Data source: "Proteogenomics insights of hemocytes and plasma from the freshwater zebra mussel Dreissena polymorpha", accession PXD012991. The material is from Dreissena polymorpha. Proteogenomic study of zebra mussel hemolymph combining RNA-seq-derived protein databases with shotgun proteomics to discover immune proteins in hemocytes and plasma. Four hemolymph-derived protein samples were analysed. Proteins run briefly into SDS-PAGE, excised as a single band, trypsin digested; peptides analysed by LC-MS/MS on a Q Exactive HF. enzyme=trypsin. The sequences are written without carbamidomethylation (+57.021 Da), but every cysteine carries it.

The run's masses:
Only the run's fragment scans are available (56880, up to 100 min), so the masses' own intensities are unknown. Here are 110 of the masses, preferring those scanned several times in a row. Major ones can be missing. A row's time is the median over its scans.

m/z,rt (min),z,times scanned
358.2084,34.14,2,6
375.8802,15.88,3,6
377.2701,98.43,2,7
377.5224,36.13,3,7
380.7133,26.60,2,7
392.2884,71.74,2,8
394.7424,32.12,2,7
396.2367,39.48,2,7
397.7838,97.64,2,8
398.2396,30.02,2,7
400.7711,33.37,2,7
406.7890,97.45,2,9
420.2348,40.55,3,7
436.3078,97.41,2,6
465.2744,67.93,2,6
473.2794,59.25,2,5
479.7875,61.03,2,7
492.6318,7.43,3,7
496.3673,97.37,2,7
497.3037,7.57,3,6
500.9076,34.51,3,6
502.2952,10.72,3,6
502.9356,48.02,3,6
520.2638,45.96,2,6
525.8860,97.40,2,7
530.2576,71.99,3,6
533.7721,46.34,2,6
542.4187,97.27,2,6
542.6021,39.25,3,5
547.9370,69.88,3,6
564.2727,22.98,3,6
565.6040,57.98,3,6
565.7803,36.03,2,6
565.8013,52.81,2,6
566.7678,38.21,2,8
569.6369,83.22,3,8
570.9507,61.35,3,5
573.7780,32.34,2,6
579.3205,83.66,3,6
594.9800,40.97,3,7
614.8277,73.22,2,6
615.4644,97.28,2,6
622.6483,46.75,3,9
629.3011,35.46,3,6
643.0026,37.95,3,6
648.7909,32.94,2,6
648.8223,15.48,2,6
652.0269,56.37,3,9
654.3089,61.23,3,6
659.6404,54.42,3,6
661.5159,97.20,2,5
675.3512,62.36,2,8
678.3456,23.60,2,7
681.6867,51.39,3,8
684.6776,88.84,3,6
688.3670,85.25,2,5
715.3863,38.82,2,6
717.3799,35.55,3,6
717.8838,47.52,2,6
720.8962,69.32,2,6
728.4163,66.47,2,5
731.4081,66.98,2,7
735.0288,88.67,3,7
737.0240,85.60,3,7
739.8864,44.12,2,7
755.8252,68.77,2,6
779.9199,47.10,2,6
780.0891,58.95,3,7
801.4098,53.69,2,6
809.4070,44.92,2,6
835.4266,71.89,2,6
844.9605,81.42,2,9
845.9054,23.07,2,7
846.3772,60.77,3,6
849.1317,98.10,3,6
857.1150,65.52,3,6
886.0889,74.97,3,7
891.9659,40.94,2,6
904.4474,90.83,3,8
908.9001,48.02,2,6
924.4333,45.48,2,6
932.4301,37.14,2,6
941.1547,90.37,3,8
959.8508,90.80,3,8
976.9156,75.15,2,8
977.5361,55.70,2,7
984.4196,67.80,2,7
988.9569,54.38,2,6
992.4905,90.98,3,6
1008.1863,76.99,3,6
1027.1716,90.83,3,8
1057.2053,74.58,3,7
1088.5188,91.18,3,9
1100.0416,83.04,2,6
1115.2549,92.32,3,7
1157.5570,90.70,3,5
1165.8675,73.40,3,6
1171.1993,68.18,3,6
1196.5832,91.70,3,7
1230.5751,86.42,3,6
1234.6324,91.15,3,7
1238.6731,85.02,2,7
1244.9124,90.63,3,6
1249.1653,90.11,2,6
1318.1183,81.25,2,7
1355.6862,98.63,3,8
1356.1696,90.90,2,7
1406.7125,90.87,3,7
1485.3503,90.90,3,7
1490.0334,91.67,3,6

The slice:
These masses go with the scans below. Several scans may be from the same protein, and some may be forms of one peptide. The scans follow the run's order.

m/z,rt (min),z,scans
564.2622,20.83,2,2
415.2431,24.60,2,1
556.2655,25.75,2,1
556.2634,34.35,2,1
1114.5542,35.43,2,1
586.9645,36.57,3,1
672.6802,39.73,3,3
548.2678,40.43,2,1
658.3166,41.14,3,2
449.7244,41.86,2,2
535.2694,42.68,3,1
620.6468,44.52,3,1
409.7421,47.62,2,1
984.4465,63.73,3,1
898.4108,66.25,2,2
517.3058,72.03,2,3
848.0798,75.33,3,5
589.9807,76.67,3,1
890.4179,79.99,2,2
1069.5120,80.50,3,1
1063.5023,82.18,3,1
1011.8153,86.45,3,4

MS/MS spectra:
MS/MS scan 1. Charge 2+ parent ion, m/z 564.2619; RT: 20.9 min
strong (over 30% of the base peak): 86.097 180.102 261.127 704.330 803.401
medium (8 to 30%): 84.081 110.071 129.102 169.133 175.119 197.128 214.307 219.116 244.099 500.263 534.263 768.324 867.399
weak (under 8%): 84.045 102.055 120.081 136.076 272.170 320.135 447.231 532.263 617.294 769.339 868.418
Candidate sequences:
#1 LM(ox)VSM(ox)STGNR (prob. 0.99)
Peak identities: 86.097 [immonium L/I]; 175.119 [y1]; 197.128 [b2-CH4SO]; 261.127 [b2]; 447.231 [b4]; 532.263 [parent-CH4SO 2+]; 534.263 [y5]; 617.294 [b6-CH4SO]; 704.330 [y7-CH4SO]; 768.324 [y7]; 803.401 [y8-CH4SO]; 867.399 [y8]

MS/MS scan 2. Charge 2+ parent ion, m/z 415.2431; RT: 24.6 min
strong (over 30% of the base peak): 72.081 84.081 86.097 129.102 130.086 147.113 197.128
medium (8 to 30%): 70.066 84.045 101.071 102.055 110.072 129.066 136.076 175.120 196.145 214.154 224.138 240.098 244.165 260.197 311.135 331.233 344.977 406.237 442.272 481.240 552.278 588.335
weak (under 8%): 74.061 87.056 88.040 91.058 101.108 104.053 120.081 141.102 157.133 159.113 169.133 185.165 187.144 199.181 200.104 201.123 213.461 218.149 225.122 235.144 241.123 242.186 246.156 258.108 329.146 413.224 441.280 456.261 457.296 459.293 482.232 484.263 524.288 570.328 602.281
Candidate sequences:
#1 QIEQALK (prob. 0.95)
Peak identities: 84.045 [immonium E-H2O]; 84.081 [immonium K-NH3]; 86.097 [immonium L/I]; 101.071 [a1]; 101.108 [immonium K]; 102.055 [immonium E]; 129.102 [y1-H2O]; 130.086 [y1-NH3]; 147.113 [y1]; 214.154 [a2]; 224.138 [b2-H2O]; 225.122 [b2-NH3]; 242.186 [y2-H2O]; 260.197 [y2]; 311.135 [int EQA-H2O]; 329.146 [int EQA]; 331.233 [y3]; 406.237 [parent-H2O 2+]; 441.280 [y4-H2O]; 459.293 [y4]; 481.240 [b4-H2O]; 552.278 [b5-H2O]; 570.328 [y5-H2O]; 588.335 [y5]

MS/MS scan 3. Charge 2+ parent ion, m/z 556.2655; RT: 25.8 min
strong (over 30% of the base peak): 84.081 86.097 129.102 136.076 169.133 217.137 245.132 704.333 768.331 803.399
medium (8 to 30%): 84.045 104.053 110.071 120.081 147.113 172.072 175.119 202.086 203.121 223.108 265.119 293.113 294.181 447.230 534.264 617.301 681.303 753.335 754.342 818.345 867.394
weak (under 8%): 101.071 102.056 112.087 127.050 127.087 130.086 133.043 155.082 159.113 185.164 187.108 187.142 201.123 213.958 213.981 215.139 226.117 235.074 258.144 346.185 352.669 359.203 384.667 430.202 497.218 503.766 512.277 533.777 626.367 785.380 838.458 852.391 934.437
Compared with scan 1, this peptide measures about 15.99 Da lighter. Shared peaks include scan 1's y1, y5, y7 and y8. Shifted by that mass: scan 1's b2 to 245.132.
Candidate sequences:
#1 LMVSM(ox)STGNR (prob. 0.99)
Peak identities: 86.097 [immonium L/I]; 104.053 [immonium M]; 112.087 [immonium R-NH3]; 175.119 [y1]; 217.137 [a2]; 245.132 [b2]; 346.185 [y3]; 352.669 [y7-CH4SO 2+]; 384.667 [y7 2+]; 430.202 [y4-NH3]; 447.230 [y4]; 534.264 [y5]; 617.301 [y6-CH4SO]; 681.303 [y6]; 704.333 [y7-CH4SO]; 768.331 [y7]; 803.399 [y8-CH4SO]; 867.394 [y8]; 934.437 [y9-CH4SO]

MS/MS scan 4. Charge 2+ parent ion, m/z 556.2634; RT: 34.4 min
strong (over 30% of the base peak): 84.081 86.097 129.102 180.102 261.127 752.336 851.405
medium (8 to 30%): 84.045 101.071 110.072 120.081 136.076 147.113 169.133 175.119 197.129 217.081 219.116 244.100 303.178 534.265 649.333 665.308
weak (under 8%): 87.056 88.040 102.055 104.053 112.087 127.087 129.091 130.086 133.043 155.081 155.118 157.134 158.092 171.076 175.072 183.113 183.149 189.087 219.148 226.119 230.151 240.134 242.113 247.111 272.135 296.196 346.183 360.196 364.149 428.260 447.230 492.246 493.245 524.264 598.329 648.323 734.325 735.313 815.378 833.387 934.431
The same precursor as scan 3, but 9 min later. A modification may sit on another residue here, which would move the fragments between the two sites. Recurring here: scan 3's y1, y3 and y5.
Candidate sequences:
#1 LM(ox)VSMSTGNR (prob. 0.99)
Peak identities: 86.097 [immonium L/I]; 87.056 [immonium N]; 104.053 [immonium M]; 112.087 [immonium R-NH3]; 158.092 [y1-NH3]; 175.119 [y1]; 197.129 [b2-CH4SO]; 261.127 [b2]; 272.135 [y2-NH3]; 296.196 [b3-CH4SO]; 346.183 [y3]; 360.196 [b3]; 447.230 [b4]; 524.264 [parent-CH4SO 2+]; 534.265 [y5]; 734.325 [y7-H2O]; 735.313 [y7-NH3]; 752.336 [y7]; 833.387 [y8-H2O]; 851.405 [y8]

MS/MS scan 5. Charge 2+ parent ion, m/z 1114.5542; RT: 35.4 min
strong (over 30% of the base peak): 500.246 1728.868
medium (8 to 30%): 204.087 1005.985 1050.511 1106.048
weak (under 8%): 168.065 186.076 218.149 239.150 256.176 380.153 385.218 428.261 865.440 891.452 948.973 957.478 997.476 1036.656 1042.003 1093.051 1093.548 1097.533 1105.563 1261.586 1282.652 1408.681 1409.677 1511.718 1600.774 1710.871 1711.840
Candidate sequences:
#1 VREDPTLRPAANFNAENDAK (prob. 0.90)
Peak identities: 218.149 [y2]; 239.150 [b2-NH3]; 256.176 [b2]; 385.218 [b3]; 500.246 [b4]; 891.452 [b16 2+]; 997.476 [b18-NH3 2+]; 1005.985 [b18 2+]; 1105.563 [parent-H2O 2+]; 1106.048 [parent-NH3 2+]; 1261.586 [y12]; 1710.871 [y16-H2O]; 1711.840 [y16-NH3]; 1728.868 [y16]

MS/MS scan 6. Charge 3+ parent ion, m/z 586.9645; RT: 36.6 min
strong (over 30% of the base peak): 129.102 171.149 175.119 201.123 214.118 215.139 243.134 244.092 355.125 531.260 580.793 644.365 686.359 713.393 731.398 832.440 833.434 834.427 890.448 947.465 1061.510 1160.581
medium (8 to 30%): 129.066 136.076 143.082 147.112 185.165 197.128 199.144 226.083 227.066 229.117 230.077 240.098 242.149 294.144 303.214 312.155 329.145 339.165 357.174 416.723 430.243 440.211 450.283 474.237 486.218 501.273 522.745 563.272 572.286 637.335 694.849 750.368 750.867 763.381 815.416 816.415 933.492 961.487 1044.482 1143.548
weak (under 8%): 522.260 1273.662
Candidate sequences:
#1 LEQDIVNDTSGHFKR (prob. 0.99)
Peak identities: 175.119 [y1]; 201.123 [int DI-CO]; 214.118 [int VN]; 215.139 [a2]; 229.117 [int DI]; 230.077 [int ND]; 243.134 [b2]; 244.092 [int QD]; 303.214 [y2]; 329.145 [int VND]; 357.174 [int QDI]; 416.723 [y7 2+]; 450.283 [y3]; 474.237 [y8 2+]; 486.218 [b4]; 522.745 [y9-NH3 2+]; 531.260 [y9 2+]; 580.793 [y10 2+]; 637.335 [y11 2+]; 644.365 [y5]; 694.849 [y12 2+]; 731.398 [y6]; 750.368 [y13-NH3 2+]; 750.867 [y13-NH3 2+ iso1]; 815.416 [y7-NH3]; 832.440 [y7]; 947.465 [y8]; 1044.482 [y9-NH3]; 1061.510 [y9]; 1143.548 [y10-NH3]; 1160.581 [y10]; 1273.662 [y11]

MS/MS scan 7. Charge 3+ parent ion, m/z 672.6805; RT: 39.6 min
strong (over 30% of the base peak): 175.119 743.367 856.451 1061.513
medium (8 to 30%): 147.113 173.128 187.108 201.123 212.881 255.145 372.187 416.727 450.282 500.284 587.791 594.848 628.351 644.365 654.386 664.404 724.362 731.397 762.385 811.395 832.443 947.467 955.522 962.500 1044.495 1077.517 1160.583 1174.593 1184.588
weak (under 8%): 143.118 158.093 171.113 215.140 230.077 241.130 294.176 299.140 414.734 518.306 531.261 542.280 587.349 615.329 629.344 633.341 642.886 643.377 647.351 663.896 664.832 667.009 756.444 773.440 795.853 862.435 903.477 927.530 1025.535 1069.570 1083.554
Relative to scan 6, this peptide measures about 257.15 Da heavier. Recurring here: that scan's y5, y6, y7, y7 2+, y8, y9, y9 2+ and y10. Shifted by that mass: that scan's b2 to 500.284 (b4 here), b4 to 743.367 (b6 here).
Candidate sequences:
#1 TRLEQDIVNDTSGHFKR (prob. 0.99)
Peak identities: 158.093 [y1-NH3]; 175.119 [y1]; 230.077 [int ND]; 241.130 [b2-NH3]; 294.176 [y4 2+]; 372.187 [b6 2+]; 416.727 [y7 2+]; 450.282 [y3]; 500.284 [b4]; 531.261 [y9 2+]; 587.349 [y4]; 628.351 [b5]; 644.365 [y5]; 667.009 [parent-NH3 3+]; 731.397 [y6]; 743.367 [b6]; 832.443 [y7]; 856.451 [b7]; 927.530 [a8]; 947.467 [y8]; 955.522 [b8]; 1044.495 [y9-NH3]; 1061.513 [y9]; 1069.570 [b9]; 1160.583 [y10]; 1184.588 [b10]

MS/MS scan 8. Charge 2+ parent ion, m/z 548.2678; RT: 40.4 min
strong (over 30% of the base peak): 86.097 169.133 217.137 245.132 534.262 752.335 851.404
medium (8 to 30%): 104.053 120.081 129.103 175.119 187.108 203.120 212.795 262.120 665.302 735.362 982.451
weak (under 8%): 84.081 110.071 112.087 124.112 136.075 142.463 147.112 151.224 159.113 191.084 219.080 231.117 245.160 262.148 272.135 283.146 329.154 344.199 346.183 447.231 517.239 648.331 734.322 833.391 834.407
Relative to scan 4, this peptide measures about 15.99 Da lighter. The peaks in common include scan 4's y1, y3, y5, y7 and y8. Moved by the same mass: scan 4's b2 to 245.132, b3 to 344.199.
Candidate sequences:
#1 LMVSMSTGNR (prob. 0.99)
Peak identities: 86.097 [immonium L/I]; 104.053 [immonium M]; 112.087 [immonium R-NH3]; 159.113 [int VS-CO]; 175.119 [y1]; 187.108 [int VS]; 191.084 [int SM-CO]; 203.120 [int MV-CO]; 217.137 [a2]; 219.080 [int SM]; 231.117 [int MV]; 245.132 [b2]; 272.135 [y2-NH3]; 329.154 [y3-NH3]; 344.199 [b3]; 346.183 [y3]; 447.231 [y4]; 517.239 [y5-NH3]; 534.262 [y5]; 665.302 [y6]; 734.322 [y7-H2O]; 752.335 [y7]; 833.391 [y8-H2O]; 851.404 [y8]; 982.451 [y9]

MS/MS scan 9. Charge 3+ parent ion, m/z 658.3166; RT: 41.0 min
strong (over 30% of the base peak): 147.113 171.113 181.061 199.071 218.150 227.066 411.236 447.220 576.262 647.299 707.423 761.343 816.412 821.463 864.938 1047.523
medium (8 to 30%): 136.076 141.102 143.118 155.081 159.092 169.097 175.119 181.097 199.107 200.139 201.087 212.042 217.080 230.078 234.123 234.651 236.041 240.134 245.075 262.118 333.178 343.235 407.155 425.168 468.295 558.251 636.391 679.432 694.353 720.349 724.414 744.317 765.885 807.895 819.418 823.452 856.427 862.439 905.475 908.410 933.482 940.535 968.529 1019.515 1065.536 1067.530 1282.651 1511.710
Candidate sequences:
#1 EDPTLRPAANFNAENDAK (prob. 0.99)
Peak identities: 141.102 [int PA-CO]; 147.113 [y1]; 169.097 [int PA]; 171.113 [int PT-CO]; 181.097 [int PT-H2O]; 199.107 [int PT]; 200.139 [y2-H2O]; 201.087 [int AE]; 217.080 [a2]; 218.150 [y2]; 227.066 [b2-H2O]; 230.078 [int ND]; 234.123 [int NF-CO]; 240.134 [int PAA]; 245.075 [b2]; 262.118 [int NF]; 333.178 [y3]; 425.168 [b4-H2O]; 447.220 [y4]; 468.295 [int PTLR]; 558.251 [y5-H2O]; 576.262 [y5]; 647.299 [y6]; 694.353 [b6-H2O]; 744.317 [y7-NH3]; 761.343 [y7]; 765.885 [y14 2+]; 807.895 [y15-NH3 2+]; 816.412 [y15 2+]; 856.427 [y16-NH3 2+]; 862.439 [b8-H2O]; 864.938 [y16 2+]; 908.410 [y8]; 933.482 [b9-H2O]; 1047.523 [b10-H2O]; 1065.536 [b10]

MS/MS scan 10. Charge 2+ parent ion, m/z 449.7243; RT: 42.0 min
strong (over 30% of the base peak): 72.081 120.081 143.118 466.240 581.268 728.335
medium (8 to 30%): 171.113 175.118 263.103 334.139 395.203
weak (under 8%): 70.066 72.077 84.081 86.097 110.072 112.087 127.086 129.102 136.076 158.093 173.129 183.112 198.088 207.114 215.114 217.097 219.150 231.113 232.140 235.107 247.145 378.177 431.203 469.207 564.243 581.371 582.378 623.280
Candidate sequences:
#1 AVFDAYGR (prob. 0.99)
Peak identities: 72.081 [immonium V]; 112.087 [immonium R-NH3]; 120.081 [immonium F]; 136.076 [immonium Y]; 143.118 [a2]; 158.093 [y1-NH3]; 171.113 [b2]; 175.118 [y1]; 207.114 [int AY-CO]; 215.114 [y2-NH3]; 219.150 [int VF-CO]; 232.140 [y2]; 235.107 [int AY]; 247.145 [int VF]; 263.103 [int FD]; 334.139 [int FDA]; 378.177 [y3-NH3]; 395.203 [y3]; 466.240 [y4]; 564.243 [y5-NH3]; 581.268 [y5]; 728.335 [y6]

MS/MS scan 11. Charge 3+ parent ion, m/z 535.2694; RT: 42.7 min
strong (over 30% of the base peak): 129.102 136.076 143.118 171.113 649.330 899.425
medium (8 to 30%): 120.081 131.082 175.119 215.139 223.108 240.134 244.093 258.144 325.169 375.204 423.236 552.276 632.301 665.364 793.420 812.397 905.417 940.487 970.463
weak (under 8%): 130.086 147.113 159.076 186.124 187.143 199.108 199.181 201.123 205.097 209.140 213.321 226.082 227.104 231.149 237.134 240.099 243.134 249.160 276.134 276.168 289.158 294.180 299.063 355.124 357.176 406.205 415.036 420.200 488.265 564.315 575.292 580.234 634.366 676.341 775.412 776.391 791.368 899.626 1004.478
Candidate sequences:
#1 LEQDIVNDTSGHFK isolated at M+1 (prob. 0.90)
Peak identities: 120.081 [immonium F]; 129.102 [y1-H2O]; 130.086 [y1-NH3]; 147.113 [y1]; 215.139 [a2]; 243.134 [b2]; 294.180 [y2]; 488.265 [y4]; 575.292 [y5]; 676.341 [y6]; 791.368 [y7]; 905.417 [y8]; 1004.478 [y9]

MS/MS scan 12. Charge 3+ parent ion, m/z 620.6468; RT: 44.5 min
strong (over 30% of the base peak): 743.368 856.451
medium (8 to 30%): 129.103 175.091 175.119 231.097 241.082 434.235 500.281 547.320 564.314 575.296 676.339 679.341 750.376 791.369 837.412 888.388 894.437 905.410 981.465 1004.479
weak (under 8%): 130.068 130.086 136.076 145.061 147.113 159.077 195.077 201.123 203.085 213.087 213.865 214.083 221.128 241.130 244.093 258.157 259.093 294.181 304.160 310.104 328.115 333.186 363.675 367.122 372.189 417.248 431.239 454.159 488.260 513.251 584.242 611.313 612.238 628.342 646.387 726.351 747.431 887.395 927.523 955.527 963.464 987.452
Against scan 7, this peptide measures about 156.10 Da lighter. The peaks in common include that scan's b4, b5, b6, b6 2+, b7 and b8. Shifted by that mass: that scan's y3 to 294.181 (y2 here), y4 to 431.239 (y3 here), y5 to 488.260 (y4 here), y6 to 575.296 (y5 here), y7 to 676.339 (y6 here).
Candidate sequences:
#1 TRLEQDIVNDTSGHFK (prob. 0.99)
Peak identities: 129.103 [y1-H2O]; 130.086 [y1-NH3]; 145.061 [int SG]; 147.113 [y1]; 241.130 [b2-NH3]; 244.093 [int QD]; 258.157 [b2]; 294.181 [y2]; 363.675 [b6-NH3 2+]; 372.189 [b6 2+]; 431.239 [y3]; 488.260 [y4]; 500.281 [b4]; 575.296 [y5]; 611.313 [b5-NH3]; 628.342 [b5]; 676.339 [y6]; 726.351 [b6-NH3]; 743.368 [b6]; 791.369 [y7]; 856.451 [b7]; 887.395 [y8-H2O]; 888.388 [y8-NH3]; 905.410 [y8]; 927.523 [a8]; 955.527 [b8]; 987.452 [y9-NH3]; 1004.479 [y9]

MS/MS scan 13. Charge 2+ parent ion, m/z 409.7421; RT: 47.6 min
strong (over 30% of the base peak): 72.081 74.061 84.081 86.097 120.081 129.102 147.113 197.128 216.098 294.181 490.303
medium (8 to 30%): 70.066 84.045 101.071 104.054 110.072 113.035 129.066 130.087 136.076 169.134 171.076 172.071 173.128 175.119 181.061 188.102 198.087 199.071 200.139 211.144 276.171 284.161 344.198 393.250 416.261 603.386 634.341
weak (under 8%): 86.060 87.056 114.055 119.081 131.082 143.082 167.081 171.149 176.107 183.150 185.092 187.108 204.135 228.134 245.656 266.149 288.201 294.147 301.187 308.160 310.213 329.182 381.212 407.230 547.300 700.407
Candidate sequences:
#1 TNLPVFK (prob. 0.99)
Peak identities: 70.066 [immonium P]; 72.081 [immonium V]; 74.061 [a1]; 84.081 [immonium K-NH3]; 86.097 [immonium L/I]; 87.056 [immonium N]; 120.081 [immonium F]; 129.102 [y1-H2O]; 130.087 [y1-NH3]; 147.113 [y1]; 169.134 [int PV-CO]; 183.150 [int LP-CO]; 188.102 [a2]; 197.128 [int PV]; 198.087 [b2-H2O]; 199.071 [b2-NH3]; 200.139 [int NL-CO]; 211.144 [int LP]; 216.098 [b2]; 228.134 [int NL]; 245.656 [y4 2+]; 276.171 [y2-H2O]; 294.181 [y2]; 301.187 [a3]; 310.213 [int LPV]; 329.182 [b3]; 344.198 [int PVF]; 393.250 [y3]; 490.303 [y4]; 603.386 [y5]; 700.407 [y6-NH3]

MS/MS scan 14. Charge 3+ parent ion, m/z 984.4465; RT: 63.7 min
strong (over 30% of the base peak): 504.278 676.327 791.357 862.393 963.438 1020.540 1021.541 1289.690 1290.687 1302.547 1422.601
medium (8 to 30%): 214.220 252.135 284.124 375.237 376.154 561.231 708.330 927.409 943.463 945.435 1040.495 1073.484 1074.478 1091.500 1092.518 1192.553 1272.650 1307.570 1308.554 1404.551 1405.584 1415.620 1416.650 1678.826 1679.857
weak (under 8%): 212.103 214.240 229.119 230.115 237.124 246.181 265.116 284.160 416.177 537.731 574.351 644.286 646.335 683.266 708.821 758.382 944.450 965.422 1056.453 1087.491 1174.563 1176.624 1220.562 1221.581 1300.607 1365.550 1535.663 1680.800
Candidate sequences:
#1 DLM(ox)GPELDKDGDLIDDTQTADGDETVR isolated at M+1 (prob. 0.99)
Peak identities: 212.103 [int TQ-H2O]; 229.119 [b2]; 230.115 [int TQ]; 284.124 [int GPE]; 375.237 [y3]; 376.154 [b3]; 416.177 [int DKDG]; 504.278 [y4]; 676.327 [y6]; 708.330 [b13 2+]; 791.357 [y7]; 862.393 [y8]; 945.435 [y9-H2O]; 963.438 [y9]; 1073.484 [y10-H2O]; 1074.478 [y10-NH3]; 1091.500 [y10]; 1192.553 [y11]; 1302.547 [b12]; 1307.570 [y12]; 1405.584 [y13-NH3]; 1422.601 [y13]

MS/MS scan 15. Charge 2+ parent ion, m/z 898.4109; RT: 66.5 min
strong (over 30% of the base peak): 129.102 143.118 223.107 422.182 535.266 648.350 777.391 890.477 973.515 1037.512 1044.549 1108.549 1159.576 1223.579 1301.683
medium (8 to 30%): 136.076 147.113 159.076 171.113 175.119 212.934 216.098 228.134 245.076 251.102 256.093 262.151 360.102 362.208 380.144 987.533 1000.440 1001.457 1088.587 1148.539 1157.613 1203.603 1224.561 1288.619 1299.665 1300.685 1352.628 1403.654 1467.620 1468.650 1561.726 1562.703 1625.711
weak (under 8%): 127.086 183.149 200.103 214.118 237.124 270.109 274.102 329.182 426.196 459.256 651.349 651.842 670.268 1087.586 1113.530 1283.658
Candidate sequences:
#1 GIGTDEDAM(ox)IEILCSR (prob. 0.99)
Peak identities: 143.118 [a2]; 159.076 [int GT]; 171.113 [b2]; 175.119 [y1]; 228.134 [b3]; 245.076 [int DE]; 256.093 [int GTD-H2O]; 262.151 [y2]; 274.102 [int GTD]; 329.182 [b4]; 360.102 [int DED]; 422.182 [y3]; 426.196 [b5-H2O]; 535.266 [y4]; 648.350 [y5]; 670.268 [b7-H2O]; 777.391 [y6]; 890.477 [y7]; 973.515 [y8-CH4SO]; 1037.512 [y8]; 1044.549 [y9-CH4SO]; 1108.549 [y9]; 1159.576 [y10-CH4SO]; 1223.579 [y10]; 1288.619 [y11-CH4SO]; 1352.628 [y11]; 1403.654 [y12-CH4SO]; 1561.726 [y14-CH4SO]; 1625.711 [y14]

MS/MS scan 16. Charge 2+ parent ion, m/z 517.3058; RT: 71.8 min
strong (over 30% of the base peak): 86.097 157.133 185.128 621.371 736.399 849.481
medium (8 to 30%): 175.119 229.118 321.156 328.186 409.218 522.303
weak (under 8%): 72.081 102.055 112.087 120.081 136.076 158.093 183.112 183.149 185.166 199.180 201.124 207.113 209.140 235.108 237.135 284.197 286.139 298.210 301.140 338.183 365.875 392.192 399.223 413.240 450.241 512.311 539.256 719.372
Candidate sequences:
#1 AIIDVLAYR (prob. 0.99)
Peak identities: 72.081 [immonium V]; 86.097 [immonium L/I]; 112.087 [immonium R-NH3]; 136.076 [immonium Y]; 157.133 [a2]; 158.093 [y1-NH3]; 175.119 [y1]; 185.128 [b2]; 201.124 [int ID-CO]; 207.113 [int AY-CO]; 229.118 [int ID]; 235.108 [int AY]; 284.197 [int VLA]; 298.210 [b3]; 321.156 [y2-NH3]; 328.186 [int IDV]; 338.183 [y2]; 392.192 [y3-NH3]; 399.223 [int DVLA]; 409.218 [y3]; 413.240 [b4]; 512.311 [b5]; 522.303 [y4]; 621.371 [y5]; 719.372 [y6-NH3]; 736.399 [y6]; 849.481 [y7]

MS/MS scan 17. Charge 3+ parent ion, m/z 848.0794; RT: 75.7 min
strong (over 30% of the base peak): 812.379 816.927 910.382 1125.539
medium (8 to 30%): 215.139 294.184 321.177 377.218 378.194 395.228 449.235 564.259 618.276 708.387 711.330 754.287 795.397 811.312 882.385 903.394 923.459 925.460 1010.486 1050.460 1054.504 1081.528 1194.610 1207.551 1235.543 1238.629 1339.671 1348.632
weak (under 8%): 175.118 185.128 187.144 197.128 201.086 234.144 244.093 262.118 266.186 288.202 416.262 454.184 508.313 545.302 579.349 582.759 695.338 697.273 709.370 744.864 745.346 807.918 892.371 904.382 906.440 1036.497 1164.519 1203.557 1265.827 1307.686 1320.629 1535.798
Candidate sequences:
#1 RWGTDESAFNAILASQSYEQLR (prob. 0.99)
Peak identities: 175.118 [y1]; 288.202 [y2]; 416.262 [y3]; 545.302 [y4]; 582.759 [b10 2+]; 618.276 [b11 2+]; 795.397 [y6]; 903.394 [b8]; 906.440 [y7-NH3]; 923.459 [y7]; 1010.486 [y8]; 1050.460 [b9]; 1081.528 [y9]; 1164.519 [b10]; 1194.610 [y10]; 1207.551 [a11]; 1235.543 [b11]; 1307.686 [y11]; 1320.629 [a12]; 1348.632 [b12]

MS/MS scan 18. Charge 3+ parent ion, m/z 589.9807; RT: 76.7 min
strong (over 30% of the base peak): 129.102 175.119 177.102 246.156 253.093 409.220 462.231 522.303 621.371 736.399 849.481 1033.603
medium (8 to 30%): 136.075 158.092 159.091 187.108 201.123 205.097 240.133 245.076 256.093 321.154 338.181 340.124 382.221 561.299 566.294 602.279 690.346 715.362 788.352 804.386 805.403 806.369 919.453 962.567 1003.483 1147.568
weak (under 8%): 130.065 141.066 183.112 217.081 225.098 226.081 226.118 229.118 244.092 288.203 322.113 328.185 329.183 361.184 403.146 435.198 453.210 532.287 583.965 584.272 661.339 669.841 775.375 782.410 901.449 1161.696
Against scan 16, this peptide measures about 734.32 Da heavier. Recurring here: scan 16's y1, y2, y3, y4, y5, y6 and y7. Moved by the same mass: that scan's b2 to 919.453 (b9 here), b4 to 1147.568 (b11 here).
Candidate sequences:
#1 GFGTDEKAIIDVLAYR (prob. 0.99)
Peak identities: 136.075 [immonium Y]; 158.092 [y1-NH3]; 175.119 [y1]; 177.102 [a2]; 201.123 [int ID-CO]; 205.097 [b2]; 217.081 [int TD]; 229.118 [int ID]; 245.076 [int DE]; 321.154 [y2-NH3]; 328.185 [int IDV]; 329.183 [int EKA]; 338.181 [y2]; 403.146 [int GTDE]; 409.220 [y3]; 522.303 [y4]; 621.371 [y5]; 736.399 [y6]; 788.352 [b8-H2O]; 806.369 [b8]; 849.481 [y7]; 901.449 [b9-H2O]; 919.453 [b9]; 962.567 [y8]; 1033.603 [y9]; 1147.568 [b11]; 1161.696 [y10]

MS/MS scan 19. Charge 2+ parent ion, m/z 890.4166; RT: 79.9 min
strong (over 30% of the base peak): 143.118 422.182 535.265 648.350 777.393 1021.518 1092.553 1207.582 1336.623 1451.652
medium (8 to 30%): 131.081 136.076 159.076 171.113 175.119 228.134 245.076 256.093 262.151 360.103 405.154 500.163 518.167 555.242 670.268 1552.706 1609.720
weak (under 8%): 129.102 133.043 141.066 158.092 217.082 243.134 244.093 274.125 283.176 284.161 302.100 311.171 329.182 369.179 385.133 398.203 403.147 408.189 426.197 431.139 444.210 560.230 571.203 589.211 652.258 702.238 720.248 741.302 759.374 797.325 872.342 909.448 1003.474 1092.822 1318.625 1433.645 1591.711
Relative to scan 15, the neutral mass is about 15.99 Da lighter. Recurring here: scan 15's b3, b4, y1, y2, y3, y4, y5 and y6. Shifted by that mass: that scan's y8 to 1021.518, y9 to 1092.553, y10 to 1207.582, y11 to 1336.623, y14 to 1609.720.
Candidate sequences:
#1 GIGTDEDAMIEILCSR (prob. 0.99)
Peak identities: 131.081 [int GT-CO]; 133.043 [immonium C(cam)]; 141.066 [int GT-H2O]; 143.118 [a2]; 158.092 [y1-NH3]; 159.076 [int GT]; 171.113 [b2]; 175.119 [y1]; 217.082 [int TD]; 228.134 [b3]; 243.134 [int IE]; 245.076 [int DE]; 262.151 [y2]; 274.125 [int LC]; 311.171 [b4-H2O]; 329.182 [b4]; 360.103 [int DED]; 403.147 [int GTDE]; 405.154 [y3-NH3]; 422.182 [y3]; 426.197 [b5-H2O]; 431.139 [int DEDA]; 444.210 [b5]; 535.265 [y4]; 555.242 [b6-H2O]; 648.350 [y5]; 670.268 [b7-H2O]; 741.302 [b8-H2O]; 777.393 [y6]; 872.342 [b9-H2O]; 1021.518 [y8]; 1092.553 [y9]; 1207.582 [y10]; 1318.625 [y11-H2O]; 1336.623 [y11]; 1433.645 [y12-H2O]; 1451.652 [y12]; 1552.706 [y13]; 1591.711 [y14-H2O]; 1609.720 [y14]

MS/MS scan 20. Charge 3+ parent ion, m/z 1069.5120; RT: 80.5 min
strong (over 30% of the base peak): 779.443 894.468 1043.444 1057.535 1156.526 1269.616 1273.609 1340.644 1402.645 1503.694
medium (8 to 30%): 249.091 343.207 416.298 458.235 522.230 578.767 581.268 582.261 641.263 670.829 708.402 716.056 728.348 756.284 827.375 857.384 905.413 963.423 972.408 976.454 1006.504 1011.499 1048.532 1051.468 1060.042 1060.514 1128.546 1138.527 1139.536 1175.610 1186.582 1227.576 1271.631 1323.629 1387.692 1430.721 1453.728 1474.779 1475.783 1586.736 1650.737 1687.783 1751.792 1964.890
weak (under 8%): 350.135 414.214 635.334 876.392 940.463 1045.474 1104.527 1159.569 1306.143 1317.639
Candidate sequences:
#1 SELGGHFEDAIIALTM(ox)TESEYDAYELKR isolated at M+2 (prob. 0.99)
Peak identities: 249.091 [int TM(ox)]; 350.135 [int YDA]; 416.298 [y3]; 522.230 [b10 2+]; 578.767 [b11 2+]; 581.268 [b6]; 670.829 [b13 2+]; 708.402 [y5]; 728.348 [b7]; 779.443 [y6]; 857.384 [b8]; 876.392 [y14 2+]; 894.468 [y7]; 972.408 [b9]; 1043.444 [b10]; 1057.535 [y8]; 1138.527 [b11-H2O]; 1139.536 [b11-H2O iso1]; 1156.526 [b11]; 1186.582 [y9]; 1269.616 [b12]; 1273.609 [y10]; 1340.644 [b13]; 1402.645 [y11]; 1453.728 [b14]; 1503.694 [y12]; 1586.736 [y13-CH4SO]; 1650.737 [y13]; 1687.783 [y14-CH4SO]; 1751.792 [y14]

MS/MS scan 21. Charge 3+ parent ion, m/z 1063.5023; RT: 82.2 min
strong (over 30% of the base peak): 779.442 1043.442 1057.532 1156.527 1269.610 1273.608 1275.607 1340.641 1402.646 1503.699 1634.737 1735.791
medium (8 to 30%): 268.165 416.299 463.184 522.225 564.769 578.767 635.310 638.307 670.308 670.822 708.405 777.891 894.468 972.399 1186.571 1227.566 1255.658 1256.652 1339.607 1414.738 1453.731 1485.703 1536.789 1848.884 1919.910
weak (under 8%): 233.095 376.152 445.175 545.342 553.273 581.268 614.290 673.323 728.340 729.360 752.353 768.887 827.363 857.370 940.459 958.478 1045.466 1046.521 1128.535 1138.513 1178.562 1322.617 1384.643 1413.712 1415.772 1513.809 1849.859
Candidate sequences:
#1 SELGGHFEDAIIALTMTESEYDAYELKR (prob. 0.90)
Peak identities: 233.095 [int TM]; 416.299 [y3]; 463.184 [int FEDA]; 522.225 [b10 2+]; 545.342 [y4]; 553.273 [a6]; 578.767 [b11 2+]; 581.268 [b6]; 635.310 [b12 2+]; 670.822 [b13 2+]; 708.405 [y5]; 728.340 [b7]; 752.353 [y12 2+]; 768.887 [b15-H2O 2+]; 777.891 [b15 2+]; 779.442 [y6]; 894.468 [y7]; 972.399 [b9]; 1043.442 [b10]; 1057.532 [y8]; 1128.535 [a11]; 1138.513 [b11-H2O]; 1156.527 [b11]; 1186.571 [y9]; 1269.610 [b12]; 1273.608 [y10]; 1340.641 [b13]; 1384.643 [y11-H2O]; 1402.646 [y11]; 1453.731 [b14]; 1503.699 [y12]; 1634.737 [y13]; 1735.791 [y14]; 1848.884 [y15]; 1919.910 [y16]

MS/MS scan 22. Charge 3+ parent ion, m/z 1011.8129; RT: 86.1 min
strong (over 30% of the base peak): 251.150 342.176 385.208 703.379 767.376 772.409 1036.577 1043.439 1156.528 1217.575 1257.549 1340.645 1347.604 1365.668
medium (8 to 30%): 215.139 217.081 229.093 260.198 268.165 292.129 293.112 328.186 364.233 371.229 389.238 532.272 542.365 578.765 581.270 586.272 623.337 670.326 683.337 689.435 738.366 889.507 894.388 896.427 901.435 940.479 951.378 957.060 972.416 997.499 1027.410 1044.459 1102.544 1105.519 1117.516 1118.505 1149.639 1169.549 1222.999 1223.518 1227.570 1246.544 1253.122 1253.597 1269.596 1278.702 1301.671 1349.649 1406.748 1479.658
Candidate sequences:
#1 SELGGHFEDAIIALTMTESEYDAYELK isolated at M+1 (prob. 0.99)
Peak identities: 217.081 [b2]; 260.198 [y2]; 371.229 [y3-H2O]; 389.238 [y3]; 578.765 [b11 2+]; 581.270 [b6]; 623.337 [y5]; 738.366 [y6]; 901.435 [y7]; 972.416 [b9]; 1043.439 [b10]; 1117.516 [y9]; 1156.528 [b11]; 1217.575 [y21-H2O 2+]; 1246.544 [y10]; 1269.596 [b12]; 1340.645 [b13]; 1347.604 [y11]

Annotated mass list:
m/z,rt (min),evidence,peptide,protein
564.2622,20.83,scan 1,LM(ox)VSM(ox)STGNR,Annexin (A0A9D4LQG7)
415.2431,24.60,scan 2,QIEQALK,Annexin (A0A9D4LQG7)
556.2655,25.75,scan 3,LMVSM(ox)STGNR,Annexin (A0A9D4LQG7)
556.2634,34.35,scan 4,LM(ox)VSMSTGNR,Annexin (A0A9D4LQG7)
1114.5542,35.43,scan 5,VREDPTLRPAANFNAENDAK,Annexin (A0A9D4LQG7)
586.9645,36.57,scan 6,LEQDIVNDTSGHFKR,Annexin (A0A9D4LQG7)
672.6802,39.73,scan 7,TRLEQDIVNDTSGHFKR,Annexin (A0A9D4LQG7)
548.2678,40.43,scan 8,LMVSMSTGNR,Annexin (A0A9D4LQG7)
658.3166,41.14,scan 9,EDPTLRPAANFNAENDAK,Annexin (A0A9D4LQG7)
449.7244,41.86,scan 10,AVFDAYGR,Annexin (A0A9D4LQG7)
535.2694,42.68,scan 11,LEQDIVNDTSGHFK isolated at M+1,Annexin (A0A9D4LQG7)
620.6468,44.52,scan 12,TRLEQDIVNDTSGHFK,Annexin (A0A9D4LQG7)
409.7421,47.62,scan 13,TNLPVFK,Sorting nexin-3 (A0A9D4D1Z1)
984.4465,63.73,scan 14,DLM(ox)GPELDKDGDLIDDTQTADGDETVR isolated at M+1,Thioredoxin domain-containing protein (A0A9D4BW16)
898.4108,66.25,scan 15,GIGTDEDAM(ox)IEILCSR,Annexin (A0A9D4LQG7)
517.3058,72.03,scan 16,AIIDVLAYR,Annexin (A0A9D4LQG7)
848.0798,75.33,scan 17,RWGTDESAFNAILASQSYEQLR,Annexin (A0A9D4LQG7)
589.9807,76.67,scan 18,GFGTDEKAIIDVLAYR,Annexin (A0A9D4LQG7)
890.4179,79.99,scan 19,GIGTDEDAMIEILCSR,Annexin (A0A9D4LQG7)
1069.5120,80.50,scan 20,SELGGHFEDAIIALTM(ox)TESEYDAYELKR isolated at M+2,Annexin (A0A9D4LQG7)
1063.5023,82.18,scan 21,SELGGHFEDAIIALTMTESEYDAYELKR,Annexin (A0A9D4LQG7)
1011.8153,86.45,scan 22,SELGGHFEDAIIALTMTESEYDAYELK isolated at M+1,Annexin (A0A9D4LQG7)

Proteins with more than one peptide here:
- Scans 1, 2, 3, 4, 5, 6, 7, 8, 9, 10, 11, 12, 15, 16, 17, 18, 19, 20, 21 and 22: 15 peptides of Annexin (DPMN_025094, A0A9D4LQG7). These scans cover residues 246-265, 273-288, 314-341, 345-360, 378-404, 429-458 and 463-469 of its 483 residues.